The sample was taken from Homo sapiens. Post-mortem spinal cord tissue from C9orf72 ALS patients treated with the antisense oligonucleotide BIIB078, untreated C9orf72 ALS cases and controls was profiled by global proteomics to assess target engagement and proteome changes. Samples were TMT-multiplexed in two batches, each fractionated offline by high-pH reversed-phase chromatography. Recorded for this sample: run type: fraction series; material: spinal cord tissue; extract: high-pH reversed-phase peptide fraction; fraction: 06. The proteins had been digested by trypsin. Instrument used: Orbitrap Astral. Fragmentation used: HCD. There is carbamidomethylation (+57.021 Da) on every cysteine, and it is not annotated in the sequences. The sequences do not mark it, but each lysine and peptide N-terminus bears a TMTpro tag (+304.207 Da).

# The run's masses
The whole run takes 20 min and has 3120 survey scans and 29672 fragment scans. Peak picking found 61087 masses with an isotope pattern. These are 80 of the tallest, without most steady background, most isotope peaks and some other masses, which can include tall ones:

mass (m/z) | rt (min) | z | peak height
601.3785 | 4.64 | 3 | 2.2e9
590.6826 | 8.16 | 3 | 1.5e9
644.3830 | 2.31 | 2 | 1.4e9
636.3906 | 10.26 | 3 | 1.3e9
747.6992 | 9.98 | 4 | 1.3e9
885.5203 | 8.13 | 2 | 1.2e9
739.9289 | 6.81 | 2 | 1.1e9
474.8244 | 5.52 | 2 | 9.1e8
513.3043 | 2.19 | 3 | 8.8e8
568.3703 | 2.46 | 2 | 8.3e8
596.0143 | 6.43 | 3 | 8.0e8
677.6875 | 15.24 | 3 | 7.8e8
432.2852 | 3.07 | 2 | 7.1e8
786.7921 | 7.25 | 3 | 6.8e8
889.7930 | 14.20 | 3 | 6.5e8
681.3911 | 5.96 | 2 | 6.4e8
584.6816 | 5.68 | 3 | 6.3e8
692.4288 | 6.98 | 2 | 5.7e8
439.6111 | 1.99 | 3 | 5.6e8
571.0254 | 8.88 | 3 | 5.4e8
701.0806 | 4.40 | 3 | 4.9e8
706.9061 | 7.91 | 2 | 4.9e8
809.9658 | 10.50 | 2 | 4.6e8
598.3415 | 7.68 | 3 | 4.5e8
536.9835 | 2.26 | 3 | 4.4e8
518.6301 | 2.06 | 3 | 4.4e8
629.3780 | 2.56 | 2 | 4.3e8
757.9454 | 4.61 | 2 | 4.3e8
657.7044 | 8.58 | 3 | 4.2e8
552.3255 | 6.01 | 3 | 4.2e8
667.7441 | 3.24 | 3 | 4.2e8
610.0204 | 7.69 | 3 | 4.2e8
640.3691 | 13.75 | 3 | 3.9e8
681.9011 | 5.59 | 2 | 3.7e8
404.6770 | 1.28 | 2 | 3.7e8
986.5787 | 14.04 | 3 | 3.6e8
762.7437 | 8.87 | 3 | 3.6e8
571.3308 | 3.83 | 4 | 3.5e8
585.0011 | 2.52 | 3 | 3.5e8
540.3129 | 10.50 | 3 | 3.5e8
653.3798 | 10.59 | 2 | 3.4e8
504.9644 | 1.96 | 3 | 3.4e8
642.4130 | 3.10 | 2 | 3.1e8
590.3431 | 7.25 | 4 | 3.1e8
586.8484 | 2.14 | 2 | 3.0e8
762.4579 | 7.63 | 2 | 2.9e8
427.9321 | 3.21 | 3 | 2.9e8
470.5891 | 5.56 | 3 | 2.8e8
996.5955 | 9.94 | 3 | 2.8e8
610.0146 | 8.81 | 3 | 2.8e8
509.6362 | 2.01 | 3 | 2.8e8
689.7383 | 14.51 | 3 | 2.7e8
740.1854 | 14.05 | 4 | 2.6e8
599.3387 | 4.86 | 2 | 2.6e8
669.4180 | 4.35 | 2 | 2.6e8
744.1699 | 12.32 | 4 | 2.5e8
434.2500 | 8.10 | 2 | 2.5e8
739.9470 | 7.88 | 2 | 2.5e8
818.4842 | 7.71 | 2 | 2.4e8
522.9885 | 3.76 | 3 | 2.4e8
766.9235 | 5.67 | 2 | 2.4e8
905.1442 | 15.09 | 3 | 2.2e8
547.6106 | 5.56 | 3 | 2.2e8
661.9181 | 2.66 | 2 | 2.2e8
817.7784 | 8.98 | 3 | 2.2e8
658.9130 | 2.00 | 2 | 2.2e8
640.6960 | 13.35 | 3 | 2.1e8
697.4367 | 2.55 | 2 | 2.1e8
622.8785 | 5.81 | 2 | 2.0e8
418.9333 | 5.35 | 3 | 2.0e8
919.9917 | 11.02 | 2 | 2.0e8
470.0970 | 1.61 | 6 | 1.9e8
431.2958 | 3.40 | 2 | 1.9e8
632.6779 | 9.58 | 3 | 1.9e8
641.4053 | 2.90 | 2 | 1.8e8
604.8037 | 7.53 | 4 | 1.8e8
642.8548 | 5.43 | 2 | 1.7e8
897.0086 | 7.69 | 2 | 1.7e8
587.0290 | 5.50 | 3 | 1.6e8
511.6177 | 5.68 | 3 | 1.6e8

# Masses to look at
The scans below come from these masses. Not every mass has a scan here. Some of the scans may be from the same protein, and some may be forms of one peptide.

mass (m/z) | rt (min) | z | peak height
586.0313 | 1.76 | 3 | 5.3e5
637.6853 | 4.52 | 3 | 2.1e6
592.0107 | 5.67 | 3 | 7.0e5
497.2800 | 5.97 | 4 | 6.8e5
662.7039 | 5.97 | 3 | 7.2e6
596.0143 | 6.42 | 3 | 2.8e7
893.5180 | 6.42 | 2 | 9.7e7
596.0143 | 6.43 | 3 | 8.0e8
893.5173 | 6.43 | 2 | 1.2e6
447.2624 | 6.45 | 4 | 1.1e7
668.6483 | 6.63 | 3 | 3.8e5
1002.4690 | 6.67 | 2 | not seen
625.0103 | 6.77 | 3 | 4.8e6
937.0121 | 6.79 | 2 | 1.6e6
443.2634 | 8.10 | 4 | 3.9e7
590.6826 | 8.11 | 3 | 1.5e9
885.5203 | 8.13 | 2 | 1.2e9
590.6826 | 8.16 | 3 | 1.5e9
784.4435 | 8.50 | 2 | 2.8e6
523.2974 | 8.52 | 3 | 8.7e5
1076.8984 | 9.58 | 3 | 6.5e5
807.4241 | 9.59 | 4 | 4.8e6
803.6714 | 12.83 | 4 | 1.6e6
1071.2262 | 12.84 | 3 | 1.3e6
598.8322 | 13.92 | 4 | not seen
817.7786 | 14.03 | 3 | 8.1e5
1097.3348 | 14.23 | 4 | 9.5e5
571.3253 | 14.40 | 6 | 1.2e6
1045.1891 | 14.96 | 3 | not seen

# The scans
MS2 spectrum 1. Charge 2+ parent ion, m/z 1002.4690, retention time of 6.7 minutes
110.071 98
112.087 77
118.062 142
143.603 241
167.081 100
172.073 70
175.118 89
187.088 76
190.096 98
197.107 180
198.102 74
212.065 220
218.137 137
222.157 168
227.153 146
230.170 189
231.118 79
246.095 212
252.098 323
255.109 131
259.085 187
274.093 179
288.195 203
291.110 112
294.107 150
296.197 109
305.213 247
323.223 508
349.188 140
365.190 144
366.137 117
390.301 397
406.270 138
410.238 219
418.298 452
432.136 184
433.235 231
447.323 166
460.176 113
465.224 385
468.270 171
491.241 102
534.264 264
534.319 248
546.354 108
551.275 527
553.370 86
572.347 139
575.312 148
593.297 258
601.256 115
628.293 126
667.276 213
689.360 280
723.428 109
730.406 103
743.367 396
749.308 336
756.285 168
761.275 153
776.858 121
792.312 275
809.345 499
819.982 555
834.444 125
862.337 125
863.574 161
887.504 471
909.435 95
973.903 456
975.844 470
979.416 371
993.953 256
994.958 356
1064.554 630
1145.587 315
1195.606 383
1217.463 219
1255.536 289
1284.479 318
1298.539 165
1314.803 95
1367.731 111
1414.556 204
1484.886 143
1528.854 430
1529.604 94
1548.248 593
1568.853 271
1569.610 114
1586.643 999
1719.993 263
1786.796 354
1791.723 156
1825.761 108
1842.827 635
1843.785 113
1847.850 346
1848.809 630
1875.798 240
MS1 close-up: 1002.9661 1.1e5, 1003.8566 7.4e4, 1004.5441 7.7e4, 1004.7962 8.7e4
Peak labels:
1586.643: y14
1064.554: b7
809.345: y7
418.298: b1
390.301: a1
1195.606: b8
792.312: y7-NH3
993.953: prec-NH3++
305.213: intact tag
447.323: a2
1298.539: y11
834.444: b5
1569.610: y14-NH3
546.354: b3
491.241: y4
1529.604: y13
175.118: y1
112.087: Imm-R-NH3
Leading candidate: LGACQMVMCGTGMQR
Confidence in the match: 99%

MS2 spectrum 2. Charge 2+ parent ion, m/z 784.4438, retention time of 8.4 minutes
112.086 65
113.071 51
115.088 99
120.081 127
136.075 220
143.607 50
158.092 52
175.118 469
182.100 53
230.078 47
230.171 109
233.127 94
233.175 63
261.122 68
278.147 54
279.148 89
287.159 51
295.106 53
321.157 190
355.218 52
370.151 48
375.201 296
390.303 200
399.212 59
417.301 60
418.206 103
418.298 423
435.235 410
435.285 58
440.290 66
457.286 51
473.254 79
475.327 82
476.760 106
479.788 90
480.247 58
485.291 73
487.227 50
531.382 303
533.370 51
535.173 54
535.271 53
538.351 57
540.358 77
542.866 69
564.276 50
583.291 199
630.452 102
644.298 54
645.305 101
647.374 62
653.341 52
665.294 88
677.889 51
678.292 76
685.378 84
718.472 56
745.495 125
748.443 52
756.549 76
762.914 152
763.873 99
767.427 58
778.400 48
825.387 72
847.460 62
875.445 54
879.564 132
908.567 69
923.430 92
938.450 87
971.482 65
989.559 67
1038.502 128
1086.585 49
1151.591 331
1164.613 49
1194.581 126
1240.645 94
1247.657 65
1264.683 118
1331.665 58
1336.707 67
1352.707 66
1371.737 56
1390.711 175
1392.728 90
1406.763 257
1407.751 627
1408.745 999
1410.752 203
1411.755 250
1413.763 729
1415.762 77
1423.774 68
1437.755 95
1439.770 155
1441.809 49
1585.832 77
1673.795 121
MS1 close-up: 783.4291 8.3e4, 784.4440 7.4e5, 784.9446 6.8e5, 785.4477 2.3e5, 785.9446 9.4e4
Peak labels:
175.118: y1
418.298: b1
435.235: y3
531.382: b2
136.075: Imm-Y
390.303: a1
321.157: y2-NH3
418.206: y3-NH3
630.452: b3
112.086: Imm-R-NH3
644.298: y5-NH3
158.092: y1-NH3
564.276: y4
Leading candidate: LLVNYPEPYR
Confidence in the match: 99%

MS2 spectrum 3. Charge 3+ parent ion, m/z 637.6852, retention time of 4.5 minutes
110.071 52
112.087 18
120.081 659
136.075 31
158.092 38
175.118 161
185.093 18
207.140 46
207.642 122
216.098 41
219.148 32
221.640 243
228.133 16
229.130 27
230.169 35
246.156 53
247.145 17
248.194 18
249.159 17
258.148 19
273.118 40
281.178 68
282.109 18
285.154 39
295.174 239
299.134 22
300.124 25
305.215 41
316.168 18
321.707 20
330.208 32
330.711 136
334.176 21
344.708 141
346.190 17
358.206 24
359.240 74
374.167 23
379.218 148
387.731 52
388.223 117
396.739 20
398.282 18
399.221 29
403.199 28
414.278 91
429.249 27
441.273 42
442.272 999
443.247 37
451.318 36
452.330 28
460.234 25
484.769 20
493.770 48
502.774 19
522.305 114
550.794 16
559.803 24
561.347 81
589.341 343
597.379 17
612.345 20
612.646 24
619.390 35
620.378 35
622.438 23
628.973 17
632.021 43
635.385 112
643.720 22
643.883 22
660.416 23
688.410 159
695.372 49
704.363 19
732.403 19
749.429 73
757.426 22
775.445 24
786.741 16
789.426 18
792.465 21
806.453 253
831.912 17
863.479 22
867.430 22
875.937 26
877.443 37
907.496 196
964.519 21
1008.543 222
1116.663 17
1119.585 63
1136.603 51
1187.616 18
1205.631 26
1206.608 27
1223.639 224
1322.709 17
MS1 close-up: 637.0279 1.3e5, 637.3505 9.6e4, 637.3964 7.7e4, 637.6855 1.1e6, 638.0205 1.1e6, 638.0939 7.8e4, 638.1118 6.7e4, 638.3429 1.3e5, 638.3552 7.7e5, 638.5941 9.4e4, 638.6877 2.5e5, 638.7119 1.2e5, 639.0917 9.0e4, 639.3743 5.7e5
Peak labels:
442.272: b1
120.081: Imm-F
589.341: b2
806.453: y7
221.640: b1++
295.174: b2++
1223.639: y11
1008.543: y9
907.496: y8
175.118: y1
688.410: b3
379.218: b4-H2O++
344.708: b3++
388.223: b4++
522.305: y4
635.385: y5
414.278: a1
561.347: a2
359.240: y3
749.429: y6
1119.585: y10-NH3
246.156: y2
110.071: Imm-H
1136.603: y10
695.372: b10++
493.770: b6-H2O++
305.215: intact tag
216.098: int. SQ
273.118: int. TGN
285.154: int. GNL
158.092: y1-NH3
443.247: b5-H2O++
219.148: int. FV-CO
136.075: Imm-Y
229.130: y2-NH3
1206.608: y11-NH3
1205.631: y11-H2O
559.803: y10-H2O++
775.445: b4
374.167: int. TTGN
660.416: a3
757.426: b4-H2O
334.176: int. FVS
732.403: y6-NH3
502.774: b6++
789.426: y7-NH3
112.087: Imm-R-NH3
1322.709: y12
247.145: int. FV
228.133: int. NL
Leading candidate: HFVSQTTGNLYIAR
Confidence in the match: 99%

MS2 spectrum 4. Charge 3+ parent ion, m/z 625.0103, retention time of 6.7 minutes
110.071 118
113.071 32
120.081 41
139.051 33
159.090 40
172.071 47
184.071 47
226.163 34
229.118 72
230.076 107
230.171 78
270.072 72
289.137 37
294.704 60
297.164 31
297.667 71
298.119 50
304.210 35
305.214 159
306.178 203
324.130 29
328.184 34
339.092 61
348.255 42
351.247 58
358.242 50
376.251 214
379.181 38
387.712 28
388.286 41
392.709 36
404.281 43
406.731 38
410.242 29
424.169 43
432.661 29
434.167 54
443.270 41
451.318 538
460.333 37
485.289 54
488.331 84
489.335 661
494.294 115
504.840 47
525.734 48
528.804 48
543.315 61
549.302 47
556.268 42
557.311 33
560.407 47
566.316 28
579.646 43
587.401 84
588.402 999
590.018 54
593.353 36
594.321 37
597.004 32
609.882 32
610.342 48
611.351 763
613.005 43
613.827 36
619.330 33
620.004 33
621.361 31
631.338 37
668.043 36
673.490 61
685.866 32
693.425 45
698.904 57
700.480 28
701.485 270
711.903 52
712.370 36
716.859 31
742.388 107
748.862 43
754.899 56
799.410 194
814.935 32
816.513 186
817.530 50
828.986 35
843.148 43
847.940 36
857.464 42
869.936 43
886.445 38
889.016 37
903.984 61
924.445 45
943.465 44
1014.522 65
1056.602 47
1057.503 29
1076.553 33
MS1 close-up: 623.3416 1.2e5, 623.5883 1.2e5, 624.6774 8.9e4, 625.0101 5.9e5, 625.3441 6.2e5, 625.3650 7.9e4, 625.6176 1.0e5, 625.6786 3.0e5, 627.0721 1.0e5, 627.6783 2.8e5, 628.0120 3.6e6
Peak labels:
588.402: b3
611.351: y2
489.335: b2
451.318: y1
701.485: b4
376.251: b1
306.178: y2++
799.410: y4
816.513: b5
305.214: intact tag
742.388: y3
230.076: int. DN
229.118: int. ID
297.667: y2-NH3++
673.490: a4
560.407: a3
172.071: int. NG
1056.602: b8-H2O
943.465: y6
348.255: a1
886.445: y5
594.321: y2-NH3
328.184: int. VID
226.163: y1++
619.330: prec-NH3+++
1057.503: y7
Leading candidate: ALVIDNGSGMCK
Confidence in the match: 99%

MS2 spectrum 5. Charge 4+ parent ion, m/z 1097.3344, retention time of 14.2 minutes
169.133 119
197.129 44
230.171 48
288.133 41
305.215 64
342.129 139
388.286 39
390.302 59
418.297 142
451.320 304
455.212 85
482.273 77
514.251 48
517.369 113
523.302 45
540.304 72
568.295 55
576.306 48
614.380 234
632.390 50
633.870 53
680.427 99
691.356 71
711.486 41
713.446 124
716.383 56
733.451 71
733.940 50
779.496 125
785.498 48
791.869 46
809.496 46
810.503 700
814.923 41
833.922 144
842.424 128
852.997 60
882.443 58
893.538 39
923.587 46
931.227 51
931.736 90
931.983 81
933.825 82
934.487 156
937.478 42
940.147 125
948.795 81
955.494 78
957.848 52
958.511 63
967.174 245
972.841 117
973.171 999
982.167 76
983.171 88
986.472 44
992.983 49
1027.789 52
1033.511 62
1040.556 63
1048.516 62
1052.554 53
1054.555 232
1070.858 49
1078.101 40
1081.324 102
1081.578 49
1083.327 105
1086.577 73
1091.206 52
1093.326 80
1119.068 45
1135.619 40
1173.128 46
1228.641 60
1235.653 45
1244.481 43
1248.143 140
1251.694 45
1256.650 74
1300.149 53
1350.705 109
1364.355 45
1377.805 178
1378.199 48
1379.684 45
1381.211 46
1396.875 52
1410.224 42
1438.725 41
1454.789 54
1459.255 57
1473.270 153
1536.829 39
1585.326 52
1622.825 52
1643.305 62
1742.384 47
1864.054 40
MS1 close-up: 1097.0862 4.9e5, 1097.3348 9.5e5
Peak labels:
810.503: y4
451.320: y1
614.380: y2
1054.555: b6
418.297: b1
1248.143: b17-NH3++
342.129: int. PED
779.496: b4
713.446: y3
517.369: b2
680.427: b3
455.212: int. PEDL
1256.650: b17++
305.215: intact tag
390.302: a1
568.295: int. PEDLL
923.587: y5
Leading candidate: LVYVCDPVLGDKWDGEGSM(+15.99)YVPEDLLPVYK isolated at M+1
Confidence in the match: 85%
Other contenders: other (prob. 15%)

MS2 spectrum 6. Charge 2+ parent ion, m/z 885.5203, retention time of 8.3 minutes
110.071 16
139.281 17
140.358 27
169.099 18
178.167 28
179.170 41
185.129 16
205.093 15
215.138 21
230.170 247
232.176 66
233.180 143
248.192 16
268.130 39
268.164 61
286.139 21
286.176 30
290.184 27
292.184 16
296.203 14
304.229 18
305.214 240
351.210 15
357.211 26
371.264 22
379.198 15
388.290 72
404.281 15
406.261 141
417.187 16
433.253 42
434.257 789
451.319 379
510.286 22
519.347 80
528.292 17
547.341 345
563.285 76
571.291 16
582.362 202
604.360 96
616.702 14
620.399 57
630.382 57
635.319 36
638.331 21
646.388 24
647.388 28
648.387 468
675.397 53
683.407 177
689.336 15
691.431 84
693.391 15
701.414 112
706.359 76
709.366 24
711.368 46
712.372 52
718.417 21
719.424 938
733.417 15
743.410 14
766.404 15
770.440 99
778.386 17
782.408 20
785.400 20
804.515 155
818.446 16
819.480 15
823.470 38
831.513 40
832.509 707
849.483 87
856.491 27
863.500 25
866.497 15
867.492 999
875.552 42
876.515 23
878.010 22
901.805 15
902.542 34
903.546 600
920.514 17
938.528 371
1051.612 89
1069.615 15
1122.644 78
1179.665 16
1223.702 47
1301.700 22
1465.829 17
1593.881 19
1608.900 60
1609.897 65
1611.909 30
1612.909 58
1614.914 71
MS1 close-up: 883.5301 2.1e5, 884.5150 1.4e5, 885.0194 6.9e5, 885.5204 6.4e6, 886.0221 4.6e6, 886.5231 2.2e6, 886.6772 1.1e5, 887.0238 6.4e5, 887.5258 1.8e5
Peak labels:
867.492: y5
719.424: b4
434.257: b1
832.509: b5
903.546: b6
648.387: b3
451.319: y1
938.528: y6
547.341: b2
305.214: intact tag
582.362: y2
683.407: y3
804.515: a5
406.261: a1
701.414: b4-H2O
770.440: y4
1051.612: y7
849.483: y5-H2O
691.431: a4
519.347: a2
1122.644: y8
268.164: int. ITA-H2O
620.399: a3
630.382: b3-H2O
1223.702: y9
875.552: a6
268.130: int. PST-H2O
286.176: int. ITA
357.211: int. TALA
876.515: prec-H2O++
1301.700: b10-H2O
286.139: int. PST
215.138: int. IT
920.514: y6-H2O
185.129: int. AL
1069.615: b8-H2O
Leading candidate: EITALAPSTMK
Confidence in the match: 99%

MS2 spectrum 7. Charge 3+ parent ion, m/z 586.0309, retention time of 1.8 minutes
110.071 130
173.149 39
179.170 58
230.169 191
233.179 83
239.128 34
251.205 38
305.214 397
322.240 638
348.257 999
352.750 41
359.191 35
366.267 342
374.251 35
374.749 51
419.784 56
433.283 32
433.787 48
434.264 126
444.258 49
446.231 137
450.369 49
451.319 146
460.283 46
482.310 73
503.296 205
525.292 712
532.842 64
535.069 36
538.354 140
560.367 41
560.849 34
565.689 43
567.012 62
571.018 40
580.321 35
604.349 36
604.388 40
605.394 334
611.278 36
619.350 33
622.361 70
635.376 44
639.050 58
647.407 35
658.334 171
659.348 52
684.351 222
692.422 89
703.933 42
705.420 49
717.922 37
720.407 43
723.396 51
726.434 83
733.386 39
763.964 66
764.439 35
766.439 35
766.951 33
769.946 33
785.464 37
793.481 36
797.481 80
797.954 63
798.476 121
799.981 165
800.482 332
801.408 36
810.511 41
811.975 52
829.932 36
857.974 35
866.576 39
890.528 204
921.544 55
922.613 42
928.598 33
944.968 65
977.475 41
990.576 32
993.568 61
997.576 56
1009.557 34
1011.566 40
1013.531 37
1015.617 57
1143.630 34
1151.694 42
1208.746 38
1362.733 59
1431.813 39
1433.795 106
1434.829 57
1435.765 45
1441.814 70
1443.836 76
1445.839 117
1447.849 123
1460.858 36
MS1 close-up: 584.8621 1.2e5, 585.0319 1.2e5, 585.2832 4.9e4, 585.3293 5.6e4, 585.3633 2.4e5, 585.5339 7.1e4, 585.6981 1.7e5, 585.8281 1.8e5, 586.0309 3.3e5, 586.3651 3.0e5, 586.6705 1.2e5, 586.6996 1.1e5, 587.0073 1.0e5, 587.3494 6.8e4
Peak labels:
305.214: intact tag
605.394: y3
890.528: y6
451.319: y1
434.264: b1
692.422: y4
482.310: b3++
532.842: b4++
433.787: b2++
1151.694: b5
866.576: b2
793.481: y5
Leading candidate: EKPTSPGK
Confidence in the match: 75%
Other contenders: other (prob. 25%)

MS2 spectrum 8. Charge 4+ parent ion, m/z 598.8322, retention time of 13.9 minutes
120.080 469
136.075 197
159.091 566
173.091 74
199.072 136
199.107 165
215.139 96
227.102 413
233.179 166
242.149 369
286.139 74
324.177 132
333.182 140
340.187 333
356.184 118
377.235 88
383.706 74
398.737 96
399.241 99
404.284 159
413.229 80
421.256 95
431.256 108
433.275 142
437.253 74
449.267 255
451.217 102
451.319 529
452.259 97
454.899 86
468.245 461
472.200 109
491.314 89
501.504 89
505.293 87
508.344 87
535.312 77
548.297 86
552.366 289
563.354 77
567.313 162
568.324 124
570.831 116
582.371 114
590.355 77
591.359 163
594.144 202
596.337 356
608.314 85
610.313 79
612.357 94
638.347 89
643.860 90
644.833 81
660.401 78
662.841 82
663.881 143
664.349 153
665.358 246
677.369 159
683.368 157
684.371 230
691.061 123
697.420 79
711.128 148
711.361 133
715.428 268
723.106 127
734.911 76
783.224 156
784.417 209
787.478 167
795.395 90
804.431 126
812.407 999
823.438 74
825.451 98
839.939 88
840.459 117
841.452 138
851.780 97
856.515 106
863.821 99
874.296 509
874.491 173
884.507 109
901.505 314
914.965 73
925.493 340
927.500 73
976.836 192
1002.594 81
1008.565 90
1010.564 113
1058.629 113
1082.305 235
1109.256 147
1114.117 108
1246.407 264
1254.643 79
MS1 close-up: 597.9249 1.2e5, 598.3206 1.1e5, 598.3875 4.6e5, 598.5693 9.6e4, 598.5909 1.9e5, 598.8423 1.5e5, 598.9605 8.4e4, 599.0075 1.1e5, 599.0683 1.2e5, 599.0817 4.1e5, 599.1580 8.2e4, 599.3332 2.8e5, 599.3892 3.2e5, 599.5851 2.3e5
Peak labels:
812.407: b5
159.091: Imm-W
451.319: y1
120.080: Imm-F
468.245: int. PELQ
596.337: b3
925.493: b6
340.187: int. EIP
901.505: y4
552.366: y2
715.428: y3
449.267: b2
665.358: b4-H2O
784.417: a5
136.075: Imm-Y
567.313: int. PELQV
677.369: y8-NH3++
683.368: b4
431.256: b2-H2O
612.357: y7-H2O++
697.420: y3-H2O
Leading candidate: GSFSEIPELQVWYTK
Confidence in the match: 98%
Probably co-isolated: ADFLEQPVLGFVR (3+), giving y3 421.256, y5 591.359, b3 638.347, y7 787.478

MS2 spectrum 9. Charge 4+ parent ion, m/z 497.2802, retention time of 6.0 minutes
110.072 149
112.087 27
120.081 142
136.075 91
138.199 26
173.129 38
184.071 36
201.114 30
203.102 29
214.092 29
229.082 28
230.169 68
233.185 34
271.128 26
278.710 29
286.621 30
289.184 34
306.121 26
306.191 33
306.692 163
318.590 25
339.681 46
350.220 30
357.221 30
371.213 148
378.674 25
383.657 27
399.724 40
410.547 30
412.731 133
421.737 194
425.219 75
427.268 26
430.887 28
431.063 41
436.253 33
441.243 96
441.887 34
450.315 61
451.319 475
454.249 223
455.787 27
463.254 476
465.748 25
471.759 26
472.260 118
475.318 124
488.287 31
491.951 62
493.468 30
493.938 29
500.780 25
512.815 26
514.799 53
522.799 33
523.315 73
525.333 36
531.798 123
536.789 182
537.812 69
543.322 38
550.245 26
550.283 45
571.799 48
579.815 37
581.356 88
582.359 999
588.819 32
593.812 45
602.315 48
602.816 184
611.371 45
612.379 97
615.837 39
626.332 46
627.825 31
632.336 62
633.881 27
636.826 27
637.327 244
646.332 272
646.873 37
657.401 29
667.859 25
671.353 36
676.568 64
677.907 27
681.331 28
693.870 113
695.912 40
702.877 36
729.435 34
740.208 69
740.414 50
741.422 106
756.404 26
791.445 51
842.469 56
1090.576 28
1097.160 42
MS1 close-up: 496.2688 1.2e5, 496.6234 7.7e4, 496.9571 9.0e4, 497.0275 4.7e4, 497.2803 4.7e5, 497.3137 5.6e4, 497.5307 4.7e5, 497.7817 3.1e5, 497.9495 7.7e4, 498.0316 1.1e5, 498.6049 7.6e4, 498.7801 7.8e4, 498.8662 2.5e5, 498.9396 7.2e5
Peak labels:
582.359: y2
463.254: b6-H2O++
451.319: y1
646.332: b9++
637.327: b9-H2O++
421.737: b5++
602.816: b8++
536.789: b7-H2O++
306.692: b3++
110.072: Imm-H
371.213: b4++
120.081: Imm-F
412.731: b5-H2O++
475.318: b2
472.260: b6++
693.870: b10-H2O++
741.422: b4
612.379: b3
842.469: b5
593.812: b8-H2O++
702.877: b10++
203.102: int. TT
1090.576: b7
Leading candidate: GIHETTFNSIMK
Confidence in the match: 99%

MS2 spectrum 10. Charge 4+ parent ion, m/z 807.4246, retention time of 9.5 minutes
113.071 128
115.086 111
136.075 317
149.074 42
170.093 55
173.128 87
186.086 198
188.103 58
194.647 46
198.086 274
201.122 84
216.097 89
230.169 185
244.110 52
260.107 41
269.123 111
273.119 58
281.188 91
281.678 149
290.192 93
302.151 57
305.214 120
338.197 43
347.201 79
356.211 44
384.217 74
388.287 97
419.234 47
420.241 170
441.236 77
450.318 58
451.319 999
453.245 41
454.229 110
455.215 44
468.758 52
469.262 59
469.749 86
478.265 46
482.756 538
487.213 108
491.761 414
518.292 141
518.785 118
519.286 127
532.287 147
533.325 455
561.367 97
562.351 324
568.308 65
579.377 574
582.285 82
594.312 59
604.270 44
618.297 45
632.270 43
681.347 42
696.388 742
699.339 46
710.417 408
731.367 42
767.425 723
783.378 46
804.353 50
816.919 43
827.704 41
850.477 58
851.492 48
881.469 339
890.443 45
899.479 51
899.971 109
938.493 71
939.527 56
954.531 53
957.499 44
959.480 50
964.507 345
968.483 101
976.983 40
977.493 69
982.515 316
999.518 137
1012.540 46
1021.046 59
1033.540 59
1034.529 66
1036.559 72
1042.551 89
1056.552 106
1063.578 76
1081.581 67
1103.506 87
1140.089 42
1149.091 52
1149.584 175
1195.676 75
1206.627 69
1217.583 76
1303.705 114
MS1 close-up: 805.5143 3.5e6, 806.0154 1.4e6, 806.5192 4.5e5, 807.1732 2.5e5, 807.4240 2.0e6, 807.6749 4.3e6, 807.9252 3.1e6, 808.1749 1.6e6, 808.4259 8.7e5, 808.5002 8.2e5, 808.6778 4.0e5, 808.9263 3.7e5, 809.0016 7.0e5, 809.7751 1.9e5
Peak labels:
451.319: y1
696.388: b3
767.425: b4
579.377: y2
533.325: b2
710.417: y3
964.507: b6-H2O
881.469: b5
562.351: y2-NH3
136.075: Imm-Y
982.515: b6
198.086: int. NT-H2O
186.086: int. AN
420.241: b1
281.678: y2-NH3++
305.214: intact tag
454.229: int. PGIAD
561.367: y2-H2O
290.192: y2++
216.097: int. NT
173.128: int. TV-CO
201.122: int. TV
347.201: y3-NH3++
1063.578: b7-H2O
1081.581: b7
188.103: int. NT-CO
260.107: int. MQ
Leading candidate: DLYANTVLSGGTTM(+15.99)YPGIADRMQK
Confidence in the match: 85%
Other contenders: other (prob. 15%)

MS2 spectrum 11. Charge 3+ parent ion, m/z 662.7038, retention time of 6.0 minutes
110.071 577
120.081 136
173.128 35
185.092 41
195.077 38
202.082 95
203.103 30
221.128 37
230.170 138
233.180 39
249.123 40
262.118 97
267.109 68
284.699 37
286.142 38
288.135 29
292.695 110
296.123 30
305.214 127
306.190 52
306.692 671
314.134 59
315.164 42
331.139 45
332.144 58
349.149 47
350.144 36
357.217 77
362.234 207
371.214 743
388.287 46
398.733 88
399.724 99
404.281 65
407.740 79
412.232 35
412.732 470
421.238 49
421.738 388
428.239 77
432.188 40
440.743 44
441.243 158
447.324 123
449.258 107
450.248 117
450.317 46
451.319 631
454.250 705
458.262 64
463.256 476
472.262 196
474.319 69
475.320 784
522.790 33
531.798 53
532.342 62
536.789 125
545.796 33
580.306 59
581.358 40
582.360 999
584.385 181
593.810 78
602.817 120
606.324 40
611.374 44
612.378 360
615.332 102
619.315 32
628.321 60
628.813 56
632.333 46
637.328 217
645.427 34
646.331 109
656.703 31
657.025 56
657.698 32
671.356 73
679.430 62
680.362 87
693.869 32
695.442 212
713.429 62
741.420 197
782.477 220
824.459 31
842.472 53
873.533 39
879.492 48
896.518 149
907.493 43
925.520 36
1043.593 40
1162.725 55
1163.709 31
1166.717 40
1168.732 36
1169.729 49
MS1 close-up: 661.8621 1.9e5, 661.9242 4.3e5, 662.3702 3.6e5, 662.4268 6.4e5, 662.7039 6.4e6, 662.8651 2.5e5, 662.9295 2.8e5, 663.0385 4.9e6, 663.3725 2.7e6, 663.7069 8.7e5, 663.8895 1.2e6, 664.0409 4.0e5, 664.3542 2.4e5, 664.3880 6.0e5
Same neutral mass as scan 9, in a different charge state and at about the same time. The peaks in common include that scan's b4++, b5, b5++, b6++, b8++, b9++, y1 and y2.
Peak labels:
582.360: y2
475.320: b2
371.214: b4++
306.692: b3++
451.319: y1
110.071: Imm-H
463.256: b6-H2O++
412.732: b5-H2O++
421.738: b5++
612.378: b3
782.477: y4
637.328: b9-H2O++
695.442: y3
362.234: b1
741.420: b4
472.262: b6++
584.385: a3
896.518: y5
120.081: Imm-F
305.214: intact tag
536.789: b7-H2O++
447.324: a2
602.817: b8++
646.331: b9++
262.118: int. FN
202.082: int. NS
593.810: b8-H2O++
267.109: int. HE
713.429: a4
314.134: int. ETT-H2O
332.144: int. ETT
657.025: prec-NH3+++
842.472: b5
879.492: y5-NH3
349.149: int. FNS
331.139: int. FNS-H2O
315.164: int. NSI
185.092: int. TT-H2O
249.123: int. TF
1043.593: y6
221.128: int. TF-CO
545.796: b7++
693.869: b10-H2O++
824.459: b5-H2O
656.703: prec-H2O+++
203.103: int. TT
Leading candidate: GIHETTFNSIMK
Confidence in the match: 99%

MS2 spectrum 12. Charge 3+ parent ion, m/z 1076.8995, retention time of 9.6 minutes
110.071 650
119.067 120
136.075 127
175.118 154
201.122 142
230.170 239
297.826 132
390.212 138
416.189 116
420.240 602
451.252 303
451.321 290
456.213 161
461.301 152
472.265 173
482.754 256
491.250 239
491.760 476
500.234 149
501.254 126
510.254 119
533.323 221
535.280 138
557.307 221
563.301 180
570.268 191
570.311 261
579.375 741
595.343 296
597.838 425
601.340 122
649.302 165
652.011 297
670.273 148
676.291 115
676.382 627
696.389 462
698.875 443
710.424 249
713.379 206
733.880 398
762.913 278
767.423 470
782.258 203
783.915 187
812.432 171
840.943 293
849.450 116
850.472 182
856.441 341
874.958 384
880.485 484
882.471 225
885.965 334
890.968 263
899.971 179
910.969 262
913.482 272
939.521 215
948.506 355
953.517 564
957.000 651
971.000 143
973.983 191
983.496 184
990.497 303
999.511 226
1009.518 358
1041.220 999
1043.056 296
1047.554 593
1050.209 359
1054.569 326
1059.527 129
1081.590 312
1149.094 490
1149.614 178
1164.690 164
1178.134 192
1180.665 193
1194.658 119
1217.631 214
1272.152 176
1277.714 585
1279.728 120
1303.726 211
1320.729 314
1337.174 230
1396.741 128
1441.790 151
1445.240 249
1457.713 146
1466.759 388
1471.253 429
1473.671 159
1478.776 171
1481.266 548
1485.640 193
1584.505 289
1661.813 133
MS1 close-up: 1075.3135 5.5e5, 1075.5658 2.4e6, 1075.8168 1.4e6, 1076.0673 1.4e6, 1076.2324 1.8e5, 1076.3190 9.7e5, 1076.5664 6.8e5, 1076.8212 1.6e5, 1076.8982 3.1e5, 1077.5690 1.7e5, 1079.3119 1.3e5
Peak labels:
579.375: y2
420.240: b1
767.423: b4
696.389: b3
1320.729: b10-H2O
1081.590: b7
451.321: y1
482.754: y5-NH3++
710.424: y3
533.323: b2
1478.776: b12-H2O
136.075: Imm-Y
1194.658: b8
Leading candidate: DLYANTVLSGGTTMYP(+15.99)GIADRMQK isolated at M+2
Confidence in the match: 50%
Other contenders: DLYANTVLSGGTTM(+15.99)YPGIADRMQK isolated at M+2 (prob. 30%); DLYANTVLSGGTTMYPGIADRM(+15.99)QK isolated at M+2 (prob. 10%)
Localization is not certain.

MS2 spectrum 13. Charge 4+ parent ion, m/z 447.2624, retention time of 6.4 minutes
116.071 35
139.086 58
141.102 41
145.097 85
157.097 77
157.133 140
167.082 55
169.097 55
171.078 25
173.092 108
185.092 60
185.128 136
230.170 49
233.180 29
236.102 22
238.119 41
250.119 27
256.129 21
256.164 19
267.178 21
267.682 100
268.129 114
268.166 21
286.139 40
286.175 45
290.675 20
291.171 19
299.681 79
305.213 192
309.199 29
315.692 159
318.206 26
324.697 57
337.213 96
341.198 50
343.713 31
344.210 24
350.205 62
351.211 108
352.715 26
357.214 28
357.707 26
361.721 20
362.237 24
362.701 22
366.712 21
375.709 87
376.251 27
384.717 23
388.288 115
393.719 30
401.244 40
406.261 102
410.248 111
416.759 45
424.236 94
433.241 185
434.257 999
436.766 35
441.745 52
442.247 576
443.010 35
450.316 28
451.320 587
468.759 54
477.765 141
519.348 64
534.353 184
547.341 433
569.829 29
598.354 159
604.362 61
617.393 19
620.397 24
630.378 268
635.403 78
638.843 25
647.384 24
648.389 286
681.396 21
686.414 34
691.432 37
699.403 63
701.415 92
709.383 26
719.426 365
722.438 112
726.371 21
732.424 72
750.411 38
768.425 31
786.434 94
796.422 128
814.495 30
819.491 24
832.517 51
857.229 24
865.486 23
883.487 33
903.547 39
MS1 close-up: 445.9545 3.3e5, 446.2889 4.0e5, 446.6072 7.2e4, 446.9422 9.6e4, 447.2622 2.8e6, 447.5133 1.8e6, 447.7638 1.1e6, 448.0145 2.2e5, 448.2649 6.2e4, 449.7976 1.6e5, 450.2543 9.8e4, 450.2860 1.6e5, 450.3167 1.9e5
Relative to scan 6, the neutral mass is about 15.99 Da heavier. The peaks in common include scan 6's b1, b2, b3, b4, b5, b6 and y1. Shifted by that mass: scan 6's y2 to 598.354, y3 to 699.403, y4 to 786.434, y5 to 883.487.
Peak labels:
434.257: b1
451.320: y1
442.247: y5++
547.341: b2
719.426: b4
648.389: b3
630.378: b3-H2O
305.213: intact tag
433.241: y5-H2O++
534.353: y2-CH4SO
598.354: y2
477.765: y6++
157.133: int. AL-CO
185.128: int. AL
268.129: int. PST-H2O
722.438: y4-CH4SO
410.248: y5-CH4SO++
173.092: int. TA
406.261: a1
267.682: y2-CH4SO++
786.434: y4
701.415: b4-H2O
145.097: int. TA-CO
299.681: y2++
635.403: y3-CH4SO
157.097: int. PS-CO
519.348: a2
699.403: y3
350.205: y3++
185.092: int. PS
169.097: int. AP
167.082: int. PS-H2O
468.759: y6-H2O++
832.517: b5
341.198: y3-H2O++
286.175: int. ITA
141.102: int. AP-CO
238.119: int. APS-H2O
286.139: int. PST
903.547: b6
691.432: a4
443.010: prec-NH3++++
883.487: y5
768.425: y4-H2O
814.495: b5-H2O
393.719: y4++
569.829: y8++
357.214: int. TALA
318.206: y3-CH4SO++
620.397: a3
819.491: y5-CH4SO
384.717: y4-H2O++
256.129: int. APS
681.396: y3-H2O
268.166: int. ITA-H2O
361.721: y4-CH4SO++
256.164: int. ALA
291.171: y2-NH3++
Leading candidate: EITALAPSTM(+15.99)K
Confidence in the match: 99%

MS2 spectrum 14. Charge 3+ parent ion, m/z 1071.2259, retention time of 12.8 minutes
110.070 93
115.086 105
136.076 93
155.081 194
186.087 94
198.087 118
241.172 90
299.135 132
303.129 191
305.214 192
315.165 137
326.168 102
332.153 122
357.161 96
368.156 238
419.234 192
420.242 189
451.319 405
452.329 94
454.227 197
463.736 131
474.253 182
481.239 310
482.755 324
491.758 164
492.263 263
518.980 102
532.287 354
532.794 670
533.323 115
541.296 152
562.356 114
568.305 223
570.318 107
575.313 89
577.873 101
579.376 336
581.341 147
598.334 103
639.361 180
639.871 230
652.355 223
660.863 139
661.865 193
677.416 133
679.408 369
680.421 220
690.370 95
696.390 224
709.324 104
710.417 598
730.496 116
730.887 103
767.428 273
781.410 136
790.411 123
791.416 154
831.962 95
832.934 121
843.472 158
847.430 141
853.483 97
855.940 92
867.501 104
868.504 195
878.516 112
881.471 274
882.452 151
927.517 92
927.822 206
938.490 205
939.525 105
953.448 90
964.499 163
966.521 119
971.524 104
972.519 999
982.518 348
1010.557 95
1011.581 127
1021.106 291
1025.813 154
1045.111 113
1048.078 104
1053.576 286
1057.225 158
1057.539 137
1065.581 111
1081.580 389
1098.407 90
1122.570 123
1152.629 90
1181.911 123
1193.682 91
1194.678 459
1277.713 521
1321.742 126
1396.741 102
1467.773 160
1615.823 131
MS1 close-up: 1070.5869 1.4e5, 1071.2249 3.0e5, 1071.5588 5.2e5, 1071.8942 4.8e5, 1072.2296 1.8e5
Compared with scan 10, this peptide measures about 15.01 Da lighter. Recurring here: that scan's b3, b4, b5, b6, b7, y1, y2 and y3.
Peak labels:
710.417: y3
1194.678: b8
451.319: y1
1081.580: b7
982.518: b6
579.376: y2
482.755: y5-H2O++
1053.576: y6
881.471: b5
767.428: b4
696.390: b3
652.355: y9-NH3++
454.227: int. PGIAD
305.214: intact tag
303.129: int. SGGT
420.242: b1
964.499: b6-H2O
660.863: y9++
1057.539: y17-NH3++
315.165: int. NTV
533.323: b2
562.356: y2-NH3
867.501: y4
1396.741: y23++
136.076: Imm-Y
575.313: y7-NH3++
Leading candidate: DLYANTVLSGGTTMYPGIADR(+0.98)MQK
Confidence in the match: 90%

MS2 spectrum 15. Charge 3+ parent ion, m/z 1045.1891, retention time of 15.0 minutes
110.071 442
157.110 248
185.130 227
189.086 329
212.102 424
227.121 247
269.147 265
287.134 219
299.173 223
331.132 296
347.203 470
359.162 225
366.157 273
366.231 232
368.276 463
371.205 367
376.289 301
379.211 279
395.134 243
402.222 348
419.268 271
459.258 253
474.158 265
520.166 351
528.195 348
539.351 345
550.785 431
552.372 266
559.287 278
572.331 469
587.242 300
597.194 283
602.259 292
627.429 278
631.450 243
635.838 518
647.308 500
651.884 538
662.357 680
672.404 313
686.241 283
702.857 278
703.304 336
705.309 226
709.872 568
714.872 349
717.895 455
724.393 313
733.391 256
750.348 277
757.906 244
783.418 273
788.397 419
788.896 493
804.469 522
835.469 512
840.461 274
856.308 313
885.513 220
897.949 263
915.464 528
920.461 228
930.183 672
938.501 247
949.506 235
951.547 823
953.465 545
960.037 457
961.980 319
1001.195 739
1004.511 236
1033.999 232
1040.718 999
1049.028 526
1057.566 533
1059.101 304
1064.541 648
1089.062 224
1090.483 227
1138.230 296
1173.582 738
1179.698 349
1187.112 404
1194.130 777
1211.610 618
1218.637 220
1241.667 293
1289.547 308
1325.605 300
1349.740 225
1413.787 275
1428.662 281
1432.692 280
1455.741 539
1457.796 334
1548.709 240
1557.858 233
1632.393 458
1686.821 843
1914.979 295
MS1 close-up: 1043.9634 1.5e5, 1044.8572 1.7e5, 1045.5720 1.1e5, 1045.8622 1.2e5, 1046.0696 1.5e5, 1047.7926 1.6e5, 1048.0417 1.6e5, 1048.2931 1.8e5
Peak labels:
1686.821: y14
662.357: b3
1064.541: y9
1211.610: y10
1057.566: b8-H2O
835.469: y7
788.896: b12++ isotope
347.203: y3
110.071: Imm-H
788.397: b12++
714.872: b11-H2O++
733.391: b4
459.258: b2-NH3
157.110: y1-H2O
949.506: y8
Leading candidate: NGWAAIGTHSFEFAQFDNFLVEATR isolated at M+1
Confidence in the match: 80%
Other contenders: other (prob. 20%)

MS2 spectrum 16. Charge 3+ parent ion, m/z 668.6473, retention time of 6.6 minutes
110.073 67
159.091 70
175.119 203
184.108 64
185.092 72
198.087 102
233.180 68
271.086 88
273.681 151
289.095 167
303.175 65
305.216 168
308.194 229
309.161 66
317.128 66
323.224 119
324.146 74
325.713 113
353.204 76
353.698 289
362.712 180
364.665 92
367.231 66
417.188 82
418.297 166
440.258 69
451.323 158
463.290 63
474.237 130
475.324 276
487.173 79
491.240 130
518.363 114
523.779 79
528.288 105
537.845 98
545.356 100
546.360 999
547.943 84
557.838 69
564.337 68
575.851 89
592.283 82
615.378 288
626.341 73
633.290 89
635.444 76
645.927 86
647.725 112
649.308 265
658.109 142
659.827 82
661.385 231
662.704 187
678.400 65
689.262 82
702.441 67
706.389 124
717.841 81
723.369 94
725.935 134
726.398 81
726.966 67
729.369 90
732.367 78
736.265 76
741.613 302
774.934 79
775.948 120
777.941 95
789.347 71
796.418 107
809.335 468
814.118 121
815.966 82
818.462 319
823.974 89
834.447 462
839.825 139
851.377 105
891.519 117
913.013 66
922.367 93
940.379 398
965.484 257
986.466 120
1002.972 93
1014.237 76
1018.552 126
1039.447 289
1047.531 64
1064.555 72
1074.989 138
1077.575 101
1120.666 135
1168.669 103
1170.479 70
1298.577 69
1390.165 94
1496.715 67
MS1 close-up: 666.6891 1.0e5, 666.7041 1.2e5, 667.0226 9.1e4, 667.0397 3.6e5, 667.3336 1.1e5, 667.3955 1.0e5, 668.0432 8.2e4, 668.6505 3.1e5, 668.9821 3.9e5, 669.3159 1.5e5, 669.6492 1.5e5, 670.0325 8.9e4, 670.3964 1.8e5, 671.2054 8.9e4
Same neutral mass as scan 1, in a different charge state and at about the same time. Shared peaks include that scan's b1, b3, b5, b7, y1, y4 and y7.
Peak labels:
546.360: b3
809.335: y7
834.447: b5
940.379: y8
1039.447: y9
475.324: b2
649.308: y6
965.484: b6
175.119: y1
305.216: intact tag
289.095: int. GAC
418.297: b1
491.240: y4
706.389: b4
518.363: a3
922.367: y8-H2O
417.188: y3-NH3
592.283: y5
1064.555: b7
1170.479: y10
317.128: int. GMQ
303.175: y2
1047.531: b7-NH3
Leading candidate: LGACQMVMCGTGMQR
Confidence in the match: 99%

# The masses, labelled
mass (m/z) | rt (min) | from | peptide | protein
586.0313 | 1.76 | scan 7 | EKPTSPGK (uncertain) | SORBS1, if the peptide is right
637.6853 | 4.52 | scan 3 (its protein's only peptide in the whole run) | HFVSQTTGNLYIAR | CNTN2 (rests on one peptide)
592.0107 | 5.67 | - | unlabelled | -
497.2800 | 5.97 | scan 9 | GIHETTFNSIMK | ACTG1 (or a close relative)
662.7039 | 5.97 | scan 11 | GIHETTFNSIMK | ACTG1 (or a close relative)
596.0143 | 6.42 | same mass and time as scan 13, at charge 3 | EITALAPSTM(+15.99)K | ACTG1 (or a close relative)
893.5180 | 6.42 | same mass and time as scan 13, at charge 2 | EITALAPSTM(+15.99)K | ACTG1 (or a close relative)
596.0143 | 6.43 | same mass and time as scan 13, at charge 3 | EITALAPSTM(+15.99)K | ACTG1 (or a close relative)
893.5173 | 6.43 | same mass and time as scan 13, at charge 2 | EITALAPSTM(+15.99)K | ACTG1 (or a close relative)
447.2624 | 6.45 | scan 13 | EITALAPSTM(+15.99)K | ACTG1 (or a close relative)
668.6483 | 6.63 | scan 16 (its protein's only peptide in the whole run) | LGACQMVMCGTGMQR | PREX1 (rests on one peptide)
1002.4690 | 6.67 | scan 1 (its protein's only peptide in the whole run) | LGACQMVMCGTGMQR | PREX1 (rests on one peptide)
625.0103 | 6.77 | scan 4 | ALVIDNGSGMCK | ACTG1
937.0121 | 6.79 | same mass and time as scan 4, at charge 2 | ALVIDNGSGMCK | ACTG1
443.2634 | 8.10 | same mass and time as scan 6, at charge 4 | EITALAPSTMK | ACTG1 (or a close relative)
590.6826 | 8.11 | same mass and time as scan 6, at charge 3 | EITALAPSTMK | ACTG1 (or a close relative)
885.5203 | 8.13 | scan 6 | EITALAPSTMK | ACTG1 (or a close relative)
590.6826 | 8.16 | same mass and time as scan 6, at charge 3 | EITALAPSTMK | ACTG1 (or a close relative)
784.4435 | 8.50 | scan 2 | LLVNYPEPYR | GALC
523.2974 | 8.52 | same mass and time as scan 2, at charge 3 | LLVNYPEPYR | GALC
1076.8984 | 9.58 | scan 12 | DLYANTVLSGGTTMYP(+15.99)GIADRMQK isolated at M+2 (site uncertain) | ACTG1 (or a close relative)
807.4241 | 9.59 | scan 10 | DLYANTVLSGGTTM(+15.99)YPGIADRMQK | ACTG1 (or a close relative)
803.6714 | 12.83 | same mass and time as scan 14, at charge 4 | DLYANTVLSGGTTMYPGIADR(+0.98)MQK | ACTG1 (or a close relative)
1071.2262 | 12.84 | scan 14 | DLYANTVLSGGTTMYPGIADR(+0.98)MQK | ACTG1 (or a close relative)
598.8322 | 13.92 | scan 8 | GSFSEIPELQVWYTK | GALC
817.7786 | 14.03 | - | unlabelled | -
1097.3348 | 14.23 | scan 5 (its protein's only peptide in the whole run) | LVYVCDPVLGDKWDGEGSM(+15.99)YVPEDLLPVYK isolated at M+1 | PDXK (rests on one peptide)
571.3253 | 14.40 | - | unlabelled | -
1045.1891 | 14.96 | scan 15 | NGWAAIGTHSFEFAQFDNFLVEATR isolated at M+1 (uncertain) | GALC, if the peptide is right

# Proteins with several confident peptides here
- Scans 2 and 8: 2 peptides of Galactocerebrosidase (GALC, P54803). These scans cover residues 70-79 and 415-429 of its 685 residues. Scan 15 may belong here too.
- Scans 4, 6, 9, 10, 11, 12, 13 and 14: 4 peptides of Actin, cytoplasmic 2 (ACTG1, P63261). These scans cover residues 7-18, 273-284 and 292-326 of its 375 residues. 3 of the peptides could also come from a close relative.